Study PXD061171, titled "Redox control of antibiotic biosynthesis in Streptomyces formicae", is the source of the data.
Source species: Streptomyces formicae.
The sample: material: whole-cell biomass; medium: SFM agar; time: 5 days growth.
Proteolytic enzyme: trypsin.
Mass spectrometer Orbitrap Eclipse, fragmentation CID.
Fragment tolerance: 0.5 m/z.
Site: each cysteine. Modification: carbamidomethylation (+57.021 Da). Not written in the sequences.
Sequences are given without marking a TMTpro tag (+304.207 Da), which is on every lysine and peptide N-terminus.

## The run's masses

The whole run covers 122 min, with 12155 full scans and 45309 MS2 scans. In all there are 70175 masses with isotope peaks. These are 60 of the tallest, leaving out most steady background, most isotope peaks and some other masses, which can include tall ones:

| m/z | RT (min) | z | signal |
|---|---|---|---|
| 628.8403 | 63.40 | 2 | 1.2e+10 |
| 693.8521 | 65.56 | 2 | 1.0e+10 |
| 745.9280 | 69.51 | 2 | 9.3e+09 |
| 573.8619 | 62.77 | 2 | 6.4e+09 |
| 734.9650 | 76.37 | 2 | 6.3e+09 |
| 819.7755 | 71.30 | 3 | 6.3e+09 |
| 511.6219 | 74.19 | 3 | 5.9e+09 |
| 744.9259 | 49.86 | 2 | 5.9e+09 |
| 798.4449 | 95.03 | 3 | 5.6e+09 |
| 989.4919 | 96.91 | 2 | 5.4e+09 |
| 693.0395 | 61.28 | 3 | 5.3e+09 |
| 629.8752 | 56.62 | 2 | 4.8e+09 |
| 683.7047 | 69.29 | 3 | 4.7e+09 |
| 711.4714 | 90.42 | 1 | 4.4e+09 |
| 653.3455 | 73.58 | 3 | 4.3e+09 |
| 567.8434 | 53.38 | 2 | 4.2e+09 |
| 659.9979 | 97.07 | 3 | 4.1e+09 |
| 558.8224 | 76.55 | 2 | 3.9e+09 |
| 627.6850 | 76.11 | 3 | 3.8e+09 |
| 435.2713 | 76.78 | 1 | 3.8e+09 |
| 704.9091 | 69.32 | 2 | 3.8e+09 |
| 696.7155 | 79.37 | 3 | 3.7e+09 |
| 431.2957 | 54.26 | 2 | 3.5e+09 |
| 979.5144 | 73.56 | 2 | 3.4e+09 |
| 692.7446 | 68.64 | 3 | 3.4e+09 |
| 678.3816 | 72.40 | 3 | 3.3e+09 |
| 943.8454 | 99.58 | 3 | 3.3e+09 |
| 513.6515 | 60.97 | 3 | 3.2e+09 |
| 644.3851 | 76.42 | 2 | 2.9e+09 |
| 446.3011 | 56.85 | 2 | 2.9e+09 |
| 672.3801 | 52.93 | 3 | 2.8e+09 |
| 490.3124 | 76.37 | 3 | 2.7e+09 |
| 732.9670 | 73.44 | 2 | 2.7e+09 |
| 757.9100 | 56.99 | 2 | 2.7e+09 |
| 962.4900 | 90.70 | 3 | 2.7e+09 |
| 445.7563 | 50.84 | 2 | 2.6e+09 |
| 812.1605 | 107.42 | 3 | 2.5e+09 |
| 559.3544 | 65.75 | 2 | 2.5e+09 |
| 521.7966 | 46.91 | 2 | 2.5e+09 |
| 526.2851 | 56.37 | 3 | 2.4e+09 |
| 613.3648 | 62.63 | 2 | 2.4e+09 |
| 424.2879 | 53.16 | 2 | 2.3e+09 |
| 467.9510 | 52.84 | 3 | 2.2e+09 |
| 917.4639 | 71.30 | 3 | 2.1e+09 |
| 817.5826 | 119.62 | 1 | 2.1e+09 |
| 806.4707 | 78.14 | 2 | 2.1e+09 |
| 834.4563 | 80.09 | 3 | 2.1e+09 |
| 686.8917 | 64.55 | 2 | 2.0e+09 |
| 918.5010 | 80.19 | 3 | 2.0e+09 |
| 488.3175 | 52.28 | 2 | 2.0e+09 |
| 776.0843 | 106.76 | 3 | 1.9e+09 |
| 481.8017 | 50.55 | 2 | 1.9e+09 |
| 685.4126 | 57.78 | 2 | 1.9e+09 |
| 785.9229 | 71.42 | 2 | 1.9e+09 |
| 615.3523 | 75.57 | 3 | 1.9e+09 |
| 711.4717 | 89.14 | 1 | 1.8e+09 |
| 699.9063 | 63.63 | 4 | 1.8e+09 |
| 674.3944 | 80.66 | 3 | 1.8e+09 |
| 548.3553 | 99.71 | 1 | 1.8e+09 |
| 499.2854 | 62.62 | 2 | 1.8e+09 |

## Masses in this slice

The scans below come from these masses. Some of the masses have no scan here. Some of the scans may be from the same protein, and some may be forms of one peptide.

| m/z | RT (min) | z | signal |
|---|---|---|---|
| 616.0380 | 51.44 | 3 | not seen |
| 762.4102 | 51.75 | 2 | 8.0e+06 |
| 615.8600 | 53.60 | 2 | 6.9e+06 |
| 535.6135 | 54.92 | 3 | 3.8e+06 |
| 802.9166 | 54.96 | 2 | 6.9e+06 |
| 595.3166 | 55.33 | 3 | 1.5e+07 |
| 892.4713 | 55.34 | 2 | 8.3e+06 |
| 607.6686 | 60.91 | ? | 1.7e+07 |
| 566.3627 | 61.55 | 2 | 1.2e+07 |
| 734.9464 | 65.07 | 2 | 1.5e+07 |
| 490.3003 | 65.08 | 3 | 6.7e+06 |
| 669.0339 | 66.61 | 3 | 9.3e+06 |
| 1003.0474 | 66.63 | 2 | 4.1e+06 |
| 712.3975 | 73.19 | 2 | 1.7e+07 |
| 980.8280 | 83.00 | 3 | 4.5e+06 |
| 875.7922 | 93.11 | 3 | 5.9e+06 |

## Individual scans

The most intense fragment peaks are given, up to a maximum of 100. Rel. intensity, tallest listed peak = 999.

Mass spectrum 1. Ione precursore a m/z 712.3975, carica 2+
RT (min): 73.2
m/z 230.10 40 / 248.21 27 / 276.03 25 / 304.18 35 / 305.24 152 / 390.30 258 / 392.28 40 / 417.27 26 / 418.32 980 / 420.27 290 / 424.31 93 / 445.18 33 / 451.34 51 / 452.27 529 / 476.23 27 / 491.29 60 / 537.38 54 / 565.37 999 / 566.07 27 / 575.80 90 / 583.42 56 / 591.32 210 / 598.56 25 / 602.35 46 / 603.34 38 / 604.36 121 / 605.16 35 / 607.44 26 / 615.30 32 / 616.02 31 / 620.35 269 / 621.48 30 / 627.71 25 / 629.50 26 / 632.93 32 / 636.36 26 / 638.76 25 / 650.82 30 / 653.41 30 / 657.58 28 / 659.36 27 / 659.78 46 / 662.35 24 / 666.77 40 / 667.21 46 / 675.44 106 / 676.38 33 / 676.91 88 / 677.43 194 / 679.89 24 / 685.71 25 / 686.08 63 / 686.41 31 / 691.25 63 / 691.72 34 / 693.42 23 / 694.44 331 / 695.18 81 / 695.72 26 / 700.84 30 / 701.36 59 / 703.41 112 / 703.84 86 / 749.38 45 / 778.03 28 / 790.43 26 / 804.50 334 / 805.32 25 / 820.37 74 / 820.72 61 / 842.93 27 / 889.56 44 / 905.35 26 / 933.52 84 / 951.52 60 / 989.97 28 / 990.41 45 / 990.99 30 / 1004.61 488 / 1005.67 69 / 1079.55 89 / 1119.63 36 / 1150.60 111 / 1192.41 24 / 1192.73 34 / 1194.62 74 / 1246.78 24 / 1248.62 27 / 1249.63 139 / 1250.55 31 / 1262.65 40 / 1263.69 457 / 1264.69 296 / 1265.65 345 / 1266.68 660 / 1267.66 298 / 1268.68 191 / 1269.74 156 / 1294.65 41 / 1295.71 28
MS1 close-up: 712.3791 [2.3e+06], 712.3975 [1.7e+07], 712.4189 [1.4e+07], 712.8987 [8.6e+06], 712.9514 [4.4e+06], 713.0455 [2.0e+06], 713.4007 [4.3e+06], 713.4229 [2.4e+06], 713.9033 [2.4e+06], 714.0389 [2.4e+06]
Proposed peptides: {"DALAEFQAVR": "secure"}
From: Tryptophan halogenase (KY5_7454, A0A291QLN3)
Marked peaks:
m/z 1004.61: y9
m/z 804.50: b5
m/z 420.27: b1
m/z 620.35: y5
m/z 1249.63: b9
m/z 604.36: b3
m/z 703.41: precursor-H2O++
m/z 1150.60: b8
m/z 675.44: b4
m/z 1079.55: b7
m/z 933.52: y8
m/z 820.37: y7
m/z 1005.67: y9 M+1
m/z 951.52: b6
m/z 491.29: b2
m/z 602.35: y5-H2O
m/z 749.38: y6
m/z 392.28: a1
m/z 676.38: b4 M+1
m/z 1250.55: b9 M+1
m/z 621.48: y5 M+1
m/z 805.32: b5 M+1

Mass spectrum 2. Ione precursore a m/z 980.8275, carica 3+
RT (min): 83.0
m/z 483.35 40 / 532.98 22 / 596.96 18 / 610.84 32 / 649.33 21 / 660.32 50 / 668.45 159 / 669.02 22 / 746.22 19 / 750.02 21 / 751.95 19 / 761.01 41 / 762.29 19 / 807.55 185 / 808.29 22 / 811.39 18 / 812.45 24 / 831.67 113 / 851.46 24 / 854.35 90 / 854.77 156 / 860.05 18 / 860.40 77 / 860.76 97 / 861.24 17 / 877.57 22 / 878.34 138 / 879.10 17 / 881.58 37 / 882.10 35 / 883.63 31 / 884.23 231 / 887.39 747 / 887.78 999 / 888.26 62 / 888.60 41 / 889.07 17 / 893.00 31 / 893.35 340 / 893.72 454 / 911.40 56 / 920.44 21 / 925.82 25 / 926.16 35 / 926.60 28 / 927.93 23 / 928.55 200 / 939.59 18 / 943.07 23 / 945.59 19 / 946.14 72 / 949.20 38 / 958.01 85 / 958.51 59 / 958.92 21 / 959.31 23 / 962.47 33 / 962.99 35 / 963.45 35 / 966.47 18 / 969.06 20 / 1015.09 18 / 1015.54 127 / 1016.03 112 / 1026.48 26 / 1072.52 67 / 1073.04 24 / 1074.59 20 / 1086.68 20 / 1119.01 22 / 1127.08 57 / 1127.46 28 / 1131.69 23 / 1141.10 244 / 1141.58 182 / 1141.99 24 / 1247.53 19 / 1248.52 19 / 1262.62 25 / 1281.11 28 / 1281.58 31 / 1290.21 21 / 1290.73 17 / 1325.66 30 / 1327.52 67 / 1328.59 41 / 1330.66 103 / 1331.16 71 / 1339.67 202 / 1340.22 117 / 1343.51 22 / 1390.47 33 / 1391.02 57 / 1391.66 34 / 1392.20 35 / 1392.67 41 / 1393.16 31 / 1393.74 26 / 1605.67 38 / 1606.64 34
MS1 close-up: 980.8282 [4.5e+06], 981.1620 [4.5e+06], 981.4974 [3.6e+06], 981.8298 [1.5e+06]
Proposed peptides: {"KVEVGVDYDWDDGGHPNSVPF": "secure"}
From: Maltodextrin glucosidase (KY5_1495c, A0A291Q4T6)
Marked peaks:
m/z 887.78: b19-H2O+++ or b19-NH3+++
m/z 893.72: b19+++
m/z 1141.10: b15++
m/z 1339.67: b19++
m/z 807.55: b9++
m/z 668.45: b7++
m/z 1015.54: b12++
m/z 831.67: b17+++
m/z 1330.66: b19-H2O++
m/z 860.76: y15++ or b18+++
m/z 854.35: y8
m/z 958.01: b11++
m/z 1327.52: y12
m/z 1072.52: b14++
m/z 911.40: y9
m/z 660.32: y6
m/z 1328.59: y12 M+1
m/z 1605.67: y14
m/z 1606.64: y14 M+1
m/z 1026.48: y10
m/z 1290.21: b18++

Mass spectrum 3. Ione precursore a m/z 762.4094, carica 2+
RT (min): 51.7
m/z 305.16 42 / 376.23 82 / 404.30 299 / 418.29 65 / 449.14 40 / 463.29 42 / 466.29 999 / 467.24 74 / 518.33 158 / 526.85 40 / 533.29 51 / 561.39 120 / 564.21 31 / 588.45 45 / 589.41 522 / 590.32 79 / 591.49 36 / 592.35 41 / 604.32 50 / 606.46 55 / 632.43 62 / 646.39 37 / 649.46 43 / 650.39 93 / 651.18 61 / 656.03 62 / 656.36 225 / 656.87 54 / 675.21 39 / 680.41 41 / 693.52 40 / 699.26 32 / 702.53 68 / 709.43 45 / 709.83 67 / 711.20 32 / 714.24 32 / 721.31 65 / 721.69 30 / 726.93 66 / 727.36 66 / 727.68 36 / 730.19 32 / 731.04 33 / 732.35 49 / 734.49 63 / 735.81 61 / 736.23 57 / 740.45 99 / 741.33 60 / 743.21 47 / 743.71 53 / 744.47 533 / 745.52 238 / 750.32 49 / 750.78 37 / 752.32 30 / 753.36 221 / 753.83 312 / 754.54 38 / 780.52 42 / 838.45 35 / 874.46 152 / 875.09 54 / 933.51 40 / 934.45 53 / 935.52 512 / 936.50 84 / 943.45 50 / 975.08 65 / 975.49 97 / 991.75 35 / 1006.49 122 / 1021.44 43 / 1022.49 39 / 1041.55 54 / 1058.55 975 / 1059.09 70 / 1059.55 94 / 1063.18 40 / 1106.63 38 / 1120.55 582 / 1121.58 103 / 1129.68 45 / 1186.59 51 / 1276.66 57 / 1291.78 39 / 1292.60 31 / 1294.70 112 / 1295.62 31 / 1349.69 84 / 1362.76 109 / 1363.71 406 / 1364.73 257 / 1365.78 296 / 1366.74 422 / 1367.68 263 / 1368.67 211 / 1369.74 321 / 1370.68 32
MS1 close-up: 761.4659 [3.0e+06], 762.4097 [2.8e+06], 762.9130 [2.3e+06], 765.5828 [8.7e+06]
Proposed peptides: {"VNAPGTVDAGYR": "secure"}
From: Deoxyuridine 5'-triphosphate nucleotidohydrolase (dut, A0A291QHV0)
Marked peaks:
m/z 466.29: y4
m/z 1058.55: b8
m/z 1120.55: y11
m/z 589.41: b3
m/z 935.52: y9
m/z 753.83: precursor-H2O++
m/z 404.30: b1
m/z 518.33: b2
m/z 1006.49: y10
m/z 561.39: a3
m/z 1121.58: y11 M+1
m/z 936.50: y9 M+1
m/z 1349.69: b11
m/z 376.23: a1
m/z 590.32: b3 M+1
m/z 467.24: y4 M+1
m/z 1041.55: b8-NH3
m/z 1186.59: b10
m/z 1129.68: b9
m/z 680.41: y6
m/z 838.45: y8
m/z 564.21: y5-NH3

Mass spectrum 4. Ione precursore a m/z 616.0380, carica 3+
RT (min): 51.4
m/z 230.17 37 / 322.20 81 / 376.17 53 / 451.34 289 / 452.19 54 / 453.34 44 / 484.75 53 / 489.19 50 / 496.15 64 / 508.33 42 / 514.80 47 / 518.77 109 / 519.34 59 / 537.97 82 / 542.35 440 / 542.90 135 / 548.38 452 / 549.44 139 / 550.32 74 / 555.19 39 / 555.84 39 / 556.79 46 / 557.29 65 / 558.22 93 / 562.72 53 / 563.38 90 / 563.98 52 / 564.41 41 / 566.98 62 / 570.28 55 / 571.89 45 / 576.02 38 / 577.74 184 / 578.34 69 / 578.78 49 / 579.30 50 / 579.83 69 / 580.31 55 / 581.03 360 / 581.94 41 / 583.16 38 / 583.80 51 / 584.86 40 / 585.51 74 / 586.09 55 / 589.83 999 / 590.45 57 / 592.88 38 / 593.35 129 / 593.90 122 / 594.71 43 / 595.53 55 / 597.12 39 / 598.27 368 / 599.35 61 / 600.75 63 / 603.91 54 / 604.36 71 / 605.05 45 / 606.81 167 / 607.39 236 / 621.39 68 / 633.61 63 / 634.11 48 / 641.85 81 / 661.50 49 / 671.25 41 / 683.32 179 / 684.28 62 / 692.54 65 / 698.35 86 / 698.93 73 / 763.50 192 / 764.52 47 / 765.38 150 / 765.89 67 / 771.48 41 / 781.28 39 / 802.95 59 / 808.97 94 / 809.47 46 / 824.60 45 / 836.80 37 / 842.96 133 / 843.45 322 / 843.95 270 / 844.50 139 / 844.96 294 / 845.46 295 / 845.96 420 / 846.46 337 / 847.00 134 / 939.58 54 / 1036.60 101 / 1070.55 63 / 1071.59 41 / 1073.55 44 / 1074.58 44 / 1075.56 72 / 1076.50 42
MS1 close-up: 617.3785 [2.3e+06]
Proposed peptides: {"KACDAAGIK": "probable"}
From: L-arabinose-binding periplasmic protein AraF (KY5_6183, A0A291QHL6)
Marked peaks:
m/z 542.35: b4++
m/z 451.34: y1
m/z 763.50: y5
m/z 577.74: b5++
m/z 698.35: b8++
m/z 641.85: b7++
m/z 621.39: y3
m/z 692.54: y4
m/z 452.19: y1 M+1
m/z 764.52: y5 M+1

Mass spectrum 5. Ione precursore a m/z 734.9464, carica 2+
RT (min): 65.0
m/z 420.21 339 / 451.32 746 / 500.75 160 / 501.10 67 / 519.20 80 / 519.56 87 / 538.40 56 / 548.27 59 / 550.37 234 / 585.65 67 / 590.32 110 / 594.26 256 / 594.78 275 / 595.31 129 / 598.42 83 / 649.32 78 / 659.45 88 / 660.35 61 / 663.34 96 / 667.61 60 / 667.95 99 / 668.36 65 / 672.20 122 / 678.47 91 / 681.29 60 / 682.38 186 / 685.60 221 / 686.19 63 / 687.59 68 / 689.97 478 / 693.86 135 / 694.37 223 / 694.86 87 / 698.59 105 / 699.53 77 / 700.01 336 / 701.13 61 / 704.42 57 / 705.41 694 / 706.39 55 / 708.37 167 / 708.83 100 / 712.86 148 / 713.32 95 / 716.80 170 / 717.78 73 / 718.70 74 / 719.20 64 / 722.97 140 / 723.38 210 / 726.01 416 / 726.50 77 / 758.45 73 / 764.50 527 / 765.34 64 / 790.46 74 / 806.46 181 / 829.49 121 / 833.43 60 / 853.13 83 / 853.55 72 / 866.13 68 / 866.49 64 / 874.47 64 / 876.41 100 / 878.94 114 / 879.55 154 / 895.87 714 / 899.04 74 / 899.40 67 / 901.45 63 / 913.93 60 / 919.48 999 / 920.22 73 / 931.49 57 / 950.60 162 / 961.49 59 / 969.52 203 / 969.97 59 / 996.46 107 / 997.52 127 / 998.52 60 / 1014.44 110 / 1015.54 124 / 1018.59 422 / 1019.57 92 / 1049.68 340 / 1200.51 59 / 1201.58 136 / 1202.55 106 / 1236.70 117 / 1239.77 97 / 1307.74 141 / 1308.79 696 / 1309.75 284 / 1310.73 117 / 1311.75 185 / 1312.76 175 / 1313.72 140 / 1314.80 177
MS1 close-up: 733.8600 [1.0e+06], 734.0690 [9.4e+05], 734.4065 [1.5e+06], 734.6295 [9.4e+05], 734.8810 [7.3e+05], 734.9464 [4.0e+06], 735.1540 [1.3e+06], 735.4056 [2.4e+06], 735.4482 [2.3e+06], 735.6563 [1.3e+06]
Proposed peptides: {"DVADTIVK": "secure"}
From: L-arabinose-binding periplasmic protein AraF (KY5_6183, A0A291QHL6)
Marked peaks:
m/z 919.48: b6
m/z 451.32: y1
m/z 705.41: b4
m/z 764.50: y4
m/z 1018.59: b7
m/z 726.01: precursor-H2O++
m/z 1049.68: y7
m/z 420.21: b1
m/z 550.37: y2
m/z 806.46: b5
m/z 950.60: y6
m/z 879.55: y5
m/z 590.32: b3
m/z 663.34: y3
m/z 1019.57: b7 M+1
m/z 519.20: b2
m/z 765.34: y4 M+1
m/z 901.45: b6-H2O
m/z 706.39: b4 M+1

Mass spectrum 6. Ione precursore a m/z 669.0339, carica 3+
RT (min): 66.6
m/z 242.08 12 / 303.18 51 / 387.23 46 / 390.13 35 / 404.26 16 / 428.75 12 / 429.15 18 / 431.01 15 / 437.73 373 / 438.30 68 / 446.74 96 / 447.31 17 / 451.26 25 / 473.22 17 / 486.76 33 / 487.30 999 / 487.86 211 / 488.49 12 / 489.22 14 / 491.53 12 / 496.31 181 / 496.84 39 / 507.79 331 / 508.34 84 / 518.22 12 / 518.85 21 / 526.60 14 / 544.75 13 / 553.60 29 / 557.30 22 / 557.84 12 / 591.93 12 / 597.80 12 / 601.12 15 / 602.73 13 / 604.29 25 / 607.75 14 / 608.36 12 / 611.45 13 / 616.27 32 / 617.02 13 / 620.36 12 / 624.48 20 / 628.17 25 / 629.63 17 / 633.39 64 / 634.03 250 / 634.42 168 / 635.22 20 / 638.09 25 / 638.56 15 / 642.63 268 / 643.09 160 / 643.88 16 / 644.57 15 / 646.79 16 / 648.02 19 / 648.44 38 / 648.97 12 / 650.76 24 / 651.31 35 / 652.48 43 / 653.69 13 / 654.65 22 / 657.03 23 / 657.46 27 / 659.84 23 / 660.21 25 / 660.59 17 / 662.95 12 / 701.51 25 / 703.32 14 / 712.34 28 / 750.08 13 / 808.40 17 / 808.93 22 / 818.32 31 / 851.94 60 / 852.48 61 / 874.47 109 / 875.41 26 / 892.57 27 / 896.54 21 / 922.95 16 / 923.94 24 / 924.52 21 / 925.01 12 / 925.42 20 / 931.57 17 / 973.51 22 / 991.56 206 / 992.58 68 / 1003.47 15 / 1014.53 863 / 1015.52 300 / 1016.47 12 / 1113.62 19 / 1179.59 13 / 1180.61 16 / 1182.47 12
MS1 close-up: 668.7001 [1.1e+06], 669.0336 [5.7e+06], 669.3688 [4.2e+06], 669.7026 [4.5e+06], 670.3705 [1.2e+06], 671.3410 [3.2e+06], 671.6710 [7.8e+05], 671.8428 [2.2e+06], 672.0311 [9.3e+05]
Proposed peptides: {"VTGASATVPVDVDVSGAR": "secure"}
From: Maltodextrin glucosidase (KY5_1495c, A0A291Q4T6)
Marked peaks:
m/z 487.30: b2-H2O
m/z 1014.53: y10
m/z 507.79: y10++
m/z 1015.52: y10 M+1
m/z 991.56: b8
m/z 496.31: b8++
m/z 634.42: y13-H2O++
m/z 643.09: b11-H2O++ or y13++
m/z 874.47: b7-H2O
m/z 446.74: b7++
m/z 992.58: b8 M+1
m/z 633.39: b4
m/z 851.94: b15++
m/z 303.18: y3
m/z 390.13: y4
m/z 818.32: y8
m/z 892.57: b7
m/z 875.41: b7-H2O M+1
m/z 701.51: b12++
m/z 604.29: y6
m/z 973.51: b8-H2O
m/z 557.30: y11++

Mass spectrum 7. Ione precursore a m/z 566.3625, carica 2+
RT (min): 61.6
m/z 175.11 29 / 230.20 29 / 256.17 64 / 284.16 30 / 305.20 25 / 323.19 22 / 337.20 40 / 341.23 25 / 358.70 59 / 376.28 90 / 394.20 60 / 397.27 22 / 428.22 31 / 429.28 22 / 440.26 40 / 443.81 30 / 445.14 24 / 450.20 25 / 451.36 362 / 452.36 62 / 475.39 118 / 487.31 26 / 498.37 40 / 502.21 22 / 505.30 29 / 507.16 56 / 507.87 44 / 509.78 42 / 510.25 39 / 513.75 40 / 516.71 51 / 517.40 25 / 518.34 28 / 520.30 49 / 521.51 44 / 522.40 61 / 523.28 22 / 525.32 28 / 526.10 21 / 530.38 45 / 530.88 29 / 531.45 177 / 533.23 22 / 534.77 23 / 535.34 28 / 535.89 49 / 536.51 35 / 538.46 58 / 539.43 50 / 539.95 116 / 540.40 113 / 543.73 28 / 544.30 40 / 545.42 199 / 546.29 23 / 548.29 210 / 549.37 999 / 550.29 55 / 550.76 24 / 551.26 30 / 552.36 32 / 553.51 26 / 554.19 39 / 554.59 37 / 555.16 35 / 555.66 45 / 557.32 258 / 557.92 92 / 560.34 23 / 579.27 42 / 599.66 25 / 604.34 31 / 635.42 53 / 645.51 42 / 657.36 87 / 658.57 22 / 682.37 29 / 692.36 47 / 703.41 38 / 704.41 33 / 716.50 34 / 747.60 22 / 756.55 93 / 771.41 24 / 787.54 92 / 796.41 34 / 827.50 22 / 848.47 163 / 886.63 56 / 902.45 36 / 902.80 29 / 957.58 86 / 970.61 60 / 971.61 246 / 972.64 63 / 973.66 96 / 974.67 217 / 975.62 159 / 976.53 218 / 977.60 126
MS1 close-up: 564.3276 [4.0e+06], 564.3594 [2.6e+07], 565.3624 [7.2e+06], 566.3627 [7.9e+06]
Proposed peptides: {"AVGLAAVAR": "probable"}
From: Uncharacterized protein (KY5_4158c, A0A291QCD7)
Marked peaks:
m/z 557.32: precursor-H2O++
m/z 475.39: b2
m/z 756.55: y8
m/z 787.54: b6
m/z 376.28: b1
m/z 657.36: y7
m/z 957.58: b8
m/z 886.63: b7
m/z 645.51: b4
m/z 716.50: b5
m/z 175.11: y1
m/z 487.31: y5

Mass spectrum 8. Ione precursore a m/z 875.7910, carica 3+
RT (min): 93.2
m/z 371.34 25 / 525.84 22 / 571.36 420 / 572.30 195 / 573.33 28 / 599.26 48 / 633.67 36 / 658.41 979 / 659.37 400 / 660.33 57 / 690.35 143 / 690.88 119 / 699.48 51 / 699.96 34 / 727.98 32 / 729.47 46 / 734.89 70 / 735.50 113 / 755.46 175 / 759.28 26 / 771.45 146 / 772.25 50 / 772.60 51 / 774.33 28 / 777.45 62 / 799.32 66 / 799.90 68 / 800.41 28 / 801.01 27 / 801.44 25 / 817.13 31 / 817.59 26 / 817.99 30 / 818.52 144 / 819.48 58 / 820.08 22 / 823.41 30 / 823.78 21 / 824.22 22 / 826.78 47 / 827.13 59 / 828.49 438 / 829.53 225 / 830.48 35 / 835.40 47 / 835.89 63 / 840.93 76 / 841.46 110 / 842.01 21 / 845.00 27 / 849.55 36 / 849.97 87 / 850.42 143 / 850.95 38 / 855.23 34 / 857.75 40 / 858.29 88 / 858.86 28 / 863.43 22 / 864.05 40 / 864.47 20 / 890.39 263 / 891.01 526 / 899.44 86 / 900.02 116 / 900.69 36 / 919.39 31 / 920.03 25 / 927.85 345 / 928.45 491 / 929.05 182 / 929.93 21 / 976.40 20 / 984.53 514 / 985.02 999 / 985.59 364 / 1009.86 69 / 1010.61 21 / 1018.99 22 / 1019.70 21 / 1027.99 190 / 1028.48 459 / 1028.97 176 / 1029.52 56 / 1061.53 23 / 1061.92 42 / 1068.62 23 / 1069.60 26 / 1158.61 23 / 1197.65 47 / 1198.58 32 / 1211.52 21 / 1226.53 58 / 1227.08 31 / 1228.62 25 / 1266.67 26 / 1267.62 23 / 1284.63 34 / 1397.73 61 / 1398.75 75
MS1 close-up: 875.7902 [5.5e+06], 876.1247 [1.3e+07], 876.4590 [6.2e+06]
Proposed peptides: {"ELDGVSYESIAETVGISPEAVR": "secure"}
From: RNA polymerase sigma factor RpoE (KY5_6523, A0A291QIK0)
Marked peaks:
m/z 658.41: y6
m/z 984.53: b16++
m/z 928.45: b15++
m/z 828.49: y8
m/z 571.36: y5
m/z 659.37: y6 M+1
m/z 829.53: y8 M+1
m/z 572.30: y5 M+1
m/z 1027.99: b17++
m/z 771.45: y7
m/z 818.52: b5
m/z 850.42: b13++
m/z 899.44: b14++
m/z 1397.73: b10
m/z 819.48: b5 M+1
m/z 772.25: y7 M+1
m/z 1197.65: b8
m/z 1284.63: b9
m/z 1198.58: b8 M+1
m/z 1266.67: b9-H2O
m/z 1228.62: y12
m/z 1267.62: b9-H2O M+1
m/z 1068.62: b7
m/z 1010.61: y10-H2O

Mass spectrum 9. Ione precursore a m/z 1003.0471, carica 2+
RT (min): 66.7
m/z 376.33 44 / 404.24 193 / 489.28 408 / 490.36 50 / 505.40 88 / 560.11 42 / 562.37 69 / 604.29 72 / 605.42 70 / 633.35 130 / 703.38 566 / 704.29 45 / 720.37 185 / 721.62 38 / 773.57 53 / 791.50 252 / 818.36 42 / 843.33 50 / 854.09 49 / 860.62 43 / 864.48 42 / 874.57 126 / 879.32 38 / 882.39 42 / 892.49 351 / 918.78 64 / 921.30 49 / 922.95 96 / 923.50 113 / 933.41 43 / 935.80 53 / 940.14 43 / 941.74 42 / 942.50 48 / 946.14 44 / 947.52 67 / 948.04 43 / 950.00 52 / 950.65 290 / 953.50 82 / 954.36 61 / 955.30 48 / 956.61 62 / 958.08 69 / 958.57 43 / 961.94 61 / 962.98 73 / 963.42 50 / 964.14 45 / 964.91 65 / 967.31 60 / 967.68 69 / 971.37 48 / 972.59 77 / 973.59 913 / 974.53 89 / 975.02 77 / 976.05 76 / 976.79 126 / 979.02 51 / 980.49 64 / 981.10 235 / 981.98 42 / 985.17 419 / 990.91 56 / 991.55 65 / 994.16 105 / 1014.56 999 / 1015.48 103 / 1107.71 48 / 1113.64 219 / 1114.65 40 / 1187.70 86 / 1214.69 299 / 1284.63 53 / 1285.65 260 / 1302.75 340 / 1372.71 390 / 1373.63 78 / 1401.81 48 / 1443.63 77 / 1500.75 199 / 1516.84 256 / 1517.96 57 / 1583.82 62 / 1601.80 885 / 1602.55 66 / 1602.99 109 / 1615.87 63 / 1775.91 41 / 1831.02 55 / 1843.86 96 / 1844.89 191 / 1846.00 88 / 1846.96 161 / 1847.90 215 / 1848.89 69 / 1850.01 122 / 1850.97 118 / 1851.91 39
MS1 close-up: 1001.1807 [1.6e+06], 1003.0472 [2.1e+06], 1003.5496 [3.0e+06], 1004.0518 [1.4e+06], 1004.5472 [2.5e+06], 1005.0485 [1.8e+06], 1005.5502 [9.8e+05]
The same neutral mass as scan 6, at another charge and at about the same time. Recurring here: scan 6's b4, b7, b8, y6, y8 and y10.
Proposed peptides: {"VTGASATVPVDVDVSGAR": "secure"}
From: Maltodextrin glucosidase (KY5_1495c, A0A291Q4T6)
Marked peaks:
m/z 1014.56: y10
m/z 973.59: b8-H2O
m/z 1601.80: y17
m/z 703.38: y7
m/z 489.28: y5
m/z 1372.71: y14
m/z 892.49: b7
m/z 1302.75: b11
m/z 1214.69: y12
m/z 1285.65: y13
m/z 1516.84: b13
m/z 791.50: b6
m/z 1113.64: y11
m/z 1500.75: y16
m/z 404.24: b1
m/z 720.37: b5
m/z 633.35: b4
m/z 874.57: b7-H2O
m/z 994.16: precursor-H2O++
m/z 1015.48: y10 M+1
m/z 974.53: b8-H2O M+1
m/z 505.40: b2
m/z 1187.70: b10
m/z 1373.63: y14 M+1
m/z 604.29: y6
m/z 562.37: b3
m/z 991.55: b8
m/z 1615.87: b14
m/z 1583.82: y17-H2O
m/z 1517.96: b13 M+1
m/z 1831.02: b17
m/z 773.57: b6-H2O
m/z 1284.63: b11-H2O
m/z 490.36: y5 M+1
m/z 1401.81: b12
m/z 704.29: y7 M+1
m/z 376.33: a1
m/z 864.48: a7
m/z 818.36: y8
m/z 1114.65: y11 M+1

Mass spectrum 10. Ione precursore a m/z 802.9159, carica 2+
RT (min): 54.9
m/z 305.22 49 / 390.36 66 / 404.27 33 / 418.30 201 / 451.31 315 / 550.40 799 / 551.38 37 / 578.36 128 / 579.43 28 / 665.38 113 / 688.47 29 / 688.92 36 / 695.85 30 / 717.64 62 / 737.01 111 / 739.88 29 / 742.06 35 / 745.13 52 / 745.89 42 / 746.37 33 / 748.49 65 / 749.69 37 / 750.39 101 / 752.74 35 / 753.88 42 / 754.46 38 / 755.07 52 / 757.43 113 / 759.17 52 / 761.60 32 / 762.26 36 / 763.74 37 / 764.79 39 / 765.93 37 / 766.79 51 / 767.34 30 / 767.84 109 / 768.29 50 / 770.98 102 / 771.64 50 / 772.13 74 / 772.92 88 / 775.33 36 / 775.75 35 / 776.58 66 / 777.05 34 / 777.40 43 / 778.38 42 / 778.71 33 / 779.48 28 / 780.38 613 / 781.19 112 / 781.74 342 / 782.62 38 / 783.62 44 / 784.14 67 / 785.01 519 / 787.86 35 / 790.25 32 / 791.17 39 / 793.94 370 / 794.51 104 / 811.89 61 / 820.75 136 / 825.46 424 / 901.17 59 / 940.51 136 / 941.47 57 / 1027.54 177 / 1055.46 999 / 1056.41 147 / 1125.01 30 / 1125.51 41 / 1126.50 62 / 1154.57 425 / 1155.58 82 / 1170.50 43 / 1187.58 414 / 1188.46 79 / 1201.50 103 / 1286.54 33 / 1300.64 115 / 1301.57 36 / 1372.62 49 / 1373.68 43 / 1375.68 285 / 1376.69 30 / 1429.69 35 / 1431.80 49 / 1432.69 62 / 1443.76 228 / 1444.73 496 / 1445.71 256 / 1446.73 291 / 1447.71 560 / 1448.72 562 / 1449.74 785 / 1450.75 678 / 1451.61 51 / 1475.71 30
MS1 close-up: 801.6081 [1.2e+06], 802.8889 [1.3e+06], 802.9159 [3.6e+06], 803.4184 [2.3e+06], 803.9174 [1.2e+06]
Proposed peptides: {"LCSDCDVK": "secure"}
From: L-arabinose-binding periplasmic protein AraF (KY5_6183, A0A291QHL6)
Marked peaks:
m/z 1055.46: b6
m/z 550.40: y2 or a2
m/z 780.38: b4
m/z 1154.57: b7
m/z 825.46: y4
m/z 1187.58: y7
m/z 793.94: precursor-H2O++
m/z 451.31: y1
m/z 418.30: b1
m/z 1027.54: y6
m/z 1056.41: b6 M+1
m/z 940.51: y5
m/z 578.36: b2
m/z 665.38: b3 or y3
m/z 781.19: b4 M+1
m/z 1155.58: b7 M+1
m/z 1188.46: y7 M+1
m/z 390.36: a1
m/z 1126.50: a7
m/z 941.47: y5 M+1
m/z 1170.50: y7-NH3
m/z 579.43: b2 M+1

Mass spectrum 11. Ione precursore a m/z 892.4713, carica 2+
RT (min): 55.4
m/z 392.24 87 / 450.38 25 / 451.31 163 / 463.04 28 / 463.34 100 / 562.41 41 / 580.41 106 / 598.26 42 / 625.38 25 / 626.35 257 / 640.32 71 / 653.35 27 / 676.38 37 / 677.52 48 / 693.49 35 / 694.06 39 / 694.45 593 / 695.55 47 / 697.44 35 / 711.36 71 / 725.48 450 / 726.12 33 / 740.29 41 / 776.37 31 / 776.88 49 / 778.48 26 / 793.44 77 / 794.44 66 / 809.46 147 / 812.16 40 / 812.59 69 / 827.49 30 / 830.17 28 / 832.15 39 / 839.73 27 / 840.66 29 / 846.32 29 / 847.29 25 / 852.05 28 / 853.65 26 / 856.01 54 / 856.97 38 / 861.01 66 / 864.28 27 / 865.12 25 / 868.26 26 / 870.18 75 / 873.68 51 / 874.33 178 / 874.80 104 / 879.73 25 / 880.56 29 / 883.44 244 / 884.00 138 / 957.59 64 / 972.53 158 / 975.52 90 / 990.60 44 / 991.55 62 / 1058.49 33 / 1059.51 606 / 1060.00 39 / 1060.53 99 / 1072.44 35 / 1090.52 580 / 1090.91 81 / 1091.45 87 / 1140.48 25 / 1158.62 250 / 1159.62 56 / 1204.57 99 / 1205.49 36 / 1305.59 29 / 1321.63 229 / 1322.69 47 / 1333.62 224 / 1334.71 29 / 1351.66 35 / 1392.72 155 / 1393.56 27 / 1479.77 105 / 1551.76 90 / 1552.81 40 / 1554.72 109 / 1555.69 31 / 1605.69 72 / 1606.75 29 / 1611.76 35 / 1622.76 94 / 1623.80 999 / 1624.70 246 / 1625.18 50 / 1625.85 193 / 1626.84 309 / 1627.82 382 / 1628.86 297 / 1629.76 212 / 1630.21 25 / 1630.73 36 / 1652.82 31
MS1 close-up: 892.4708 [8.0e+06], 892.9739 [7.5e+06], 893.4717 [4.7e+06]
Proposed peptides: {"SAYVSYDNEK": "secure"}
From: L-arabinose-binding periplasmic protein AraF (KY5_6183, A0A291QHL6)
Marked peaks:
m/z 1059.51: y6
m/z 694.45: y3
m/z 1090.52: b7
m/z 725.48: b4
m/z 626.35: b3
m/z 1158.62: y7
m/z 883.44: precursor-H2O++
m/z 1321.63: y8
m/z 1333.62: b9
m/z 451.31: y1
m/z 972.53: y5
m/z 1392.72: y9
m/z 809.46: y4
m/z 580.41: y2
m/z 463.34: b2
m/z 1204.57: b8
m/z 975.52: b6
m/z 392.24: b1
m/z 812.59: b5
m/z 957.59: b6-H2O
m/z 1159.62: y7 M+1
m/z 1322.69: y8 M+1
m/z 695.55: y3 M+1
m/z 562.41: y2-H2O
m/z 676.38: y3-H2O
m/z 1205.49: b8 M+1
m/z 697.44: a4
m/z 1334.71: b9 M+1
m/z 1393.56: y9 M+1

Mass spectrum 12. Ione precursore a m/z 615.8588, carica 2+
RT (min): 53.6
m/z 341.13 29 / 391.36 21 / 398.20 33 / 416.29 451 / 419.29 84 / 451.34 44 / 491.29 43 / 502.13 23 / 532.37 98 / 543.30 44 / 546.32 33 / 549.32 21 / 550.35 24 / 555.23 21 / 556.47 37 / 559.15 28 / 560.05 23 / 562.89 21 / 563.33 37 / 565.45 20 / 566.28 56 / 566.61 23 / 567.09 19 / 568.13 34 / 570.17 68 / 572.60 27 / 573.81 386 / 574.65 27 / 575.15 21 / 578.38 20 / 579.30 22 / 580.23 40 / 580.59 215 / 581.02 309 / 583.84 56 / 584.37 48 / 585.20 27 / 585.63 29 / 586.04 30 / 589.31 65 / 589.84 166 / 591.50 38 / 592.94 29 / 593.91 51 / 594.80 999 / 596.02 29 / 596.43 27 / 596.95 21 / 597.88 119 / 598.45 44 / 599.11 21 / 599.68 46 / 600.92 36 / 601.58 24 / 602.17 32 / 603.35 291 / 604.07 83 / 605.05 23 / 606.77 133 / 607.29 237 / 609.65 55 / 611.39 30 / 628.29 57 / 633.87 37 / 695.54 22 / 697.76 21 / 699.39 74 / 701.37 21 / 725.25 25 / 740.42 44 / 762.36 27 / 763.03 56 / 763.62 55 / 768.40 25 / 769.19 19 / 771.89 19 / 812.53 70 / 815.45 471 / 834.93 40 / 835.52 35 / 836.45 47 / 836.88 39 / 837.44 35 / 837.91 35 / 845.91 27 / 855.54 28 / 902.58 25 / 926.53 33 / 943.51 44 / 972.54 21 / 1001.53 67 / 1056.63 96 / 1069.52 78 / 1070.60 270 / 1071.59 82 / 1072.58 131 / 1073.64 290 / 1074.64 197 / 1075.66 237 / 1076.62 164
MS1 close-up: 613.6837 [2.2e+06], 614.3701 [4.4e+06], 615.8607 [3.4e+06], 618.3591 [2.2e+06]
Proposed peptides: {"NIAPDQLR": "secure"}
From: Uncharacterized protein (KY5_4158c, A0A291QCD7)
Marked peaks:
m/z 815.45: b5
m/z 416.29: y3
m/z 603.35: b3
m/z 606.77: precursor-H2O++
m/z 532.37: b2
m/z 1056.63: b7
m/z 419.29: b1
m/z 699.39: y6
m/z 812.53: y7
m/z 628.29: y5
m/z 943.51: b6
m/z 926.53: b6-NH3
m/z 611.39: y5-NH3
m/z 391.36: a1

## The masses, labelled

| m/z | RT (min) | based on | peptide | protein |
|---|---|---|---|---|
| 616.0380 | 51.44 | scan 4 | KACDAAGIK | L-arabinose-binding periplasmic protein AraF (A0A291QHL6) |
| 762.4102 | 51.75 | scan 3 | VNAPGTVDAGYR | dut |
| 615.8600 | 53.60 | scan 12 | NIAPDQLR | Uncharacterized protein (A0A291QCD7) |
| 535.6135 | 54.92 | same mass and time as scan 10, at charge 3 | LCSDCDVK | L-arabinose-binding periplasmic protein AraF (A0A291QHL6) |
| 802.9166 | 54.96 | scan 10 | LCSDCDVK | L-arabinose-binding periplasmic protein AraF (A0A291QHL6) |
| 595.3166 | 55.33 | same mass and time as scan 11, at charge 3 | SAYVSYDNEK | L-arabinose-binding periplasmic protein AraF (A0A291QHL6) |
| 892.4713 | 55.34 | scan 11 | SAYVSYDNEK | L-arabinose-binding periplasmic protein AraF (A0A291QHL6) |
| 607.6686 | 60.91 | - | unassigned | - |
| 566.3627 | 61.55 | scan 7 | AVGLAAVAR | Uncharacterized protein (A0A291QCD7) |
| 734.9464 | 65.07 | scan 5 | DVADTIVK | L-arabinose-binding periplasmic protein AraF (A0A291QHL6) |
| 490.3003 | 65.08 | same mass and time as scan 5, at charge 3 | DVADTIVK | L-arabinose-binding periplasmic protein AraF (A0A291QHL6) |
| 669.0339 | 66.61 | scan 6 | VTGASATVPVDVDVSGAR | Maltodextrin glucosidase (A0A291Q4T6) |
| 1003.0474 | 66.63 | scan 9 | VTGASATVPVDVDVSGAR | Maltodextrin glucosidase (A0A291Q4T6) |
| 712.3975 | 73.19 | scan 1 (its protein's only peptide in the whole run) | DALAEFQAVR | Tryptophan halogenase (A0A291QLN3) (rests on one peptide) |
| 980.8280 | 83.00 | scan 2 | KVEVGVDYDWDDGGHPNSVPF | Maltodextrin glucosidase (A0A291Q4T6) |
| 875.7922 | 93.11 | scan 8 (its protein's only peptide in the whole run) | ELDGVSYESIAETVGISPEAVR | RNA polymerase sigma factor RpoE (A0A291QIK0) (rests on one peptide) |

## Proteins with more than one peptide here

- Scans 2, 6 and 9: 2 peptides of Maltodextrin glucosidase (KY5_1495c, A0A291Q4T6). These scans cover residues 181-201 and 974-991 of its 1019 residues.
- Scans 4, 5, 10 and 11: 4 peptides of L-arabinose-binding periplasmic protein AraF (KY5_6183, A0A291QHL6). These scans cover residues 69-76, 138-147, 334-341 and 357-365 of its 365 residues.
- Scans 7 and 12: 2 peptides of Uncharacterized protein (KY5_4158c, A0A291QCD7). These scans cover residues 54-61 and 884-892 of its 1266 residues.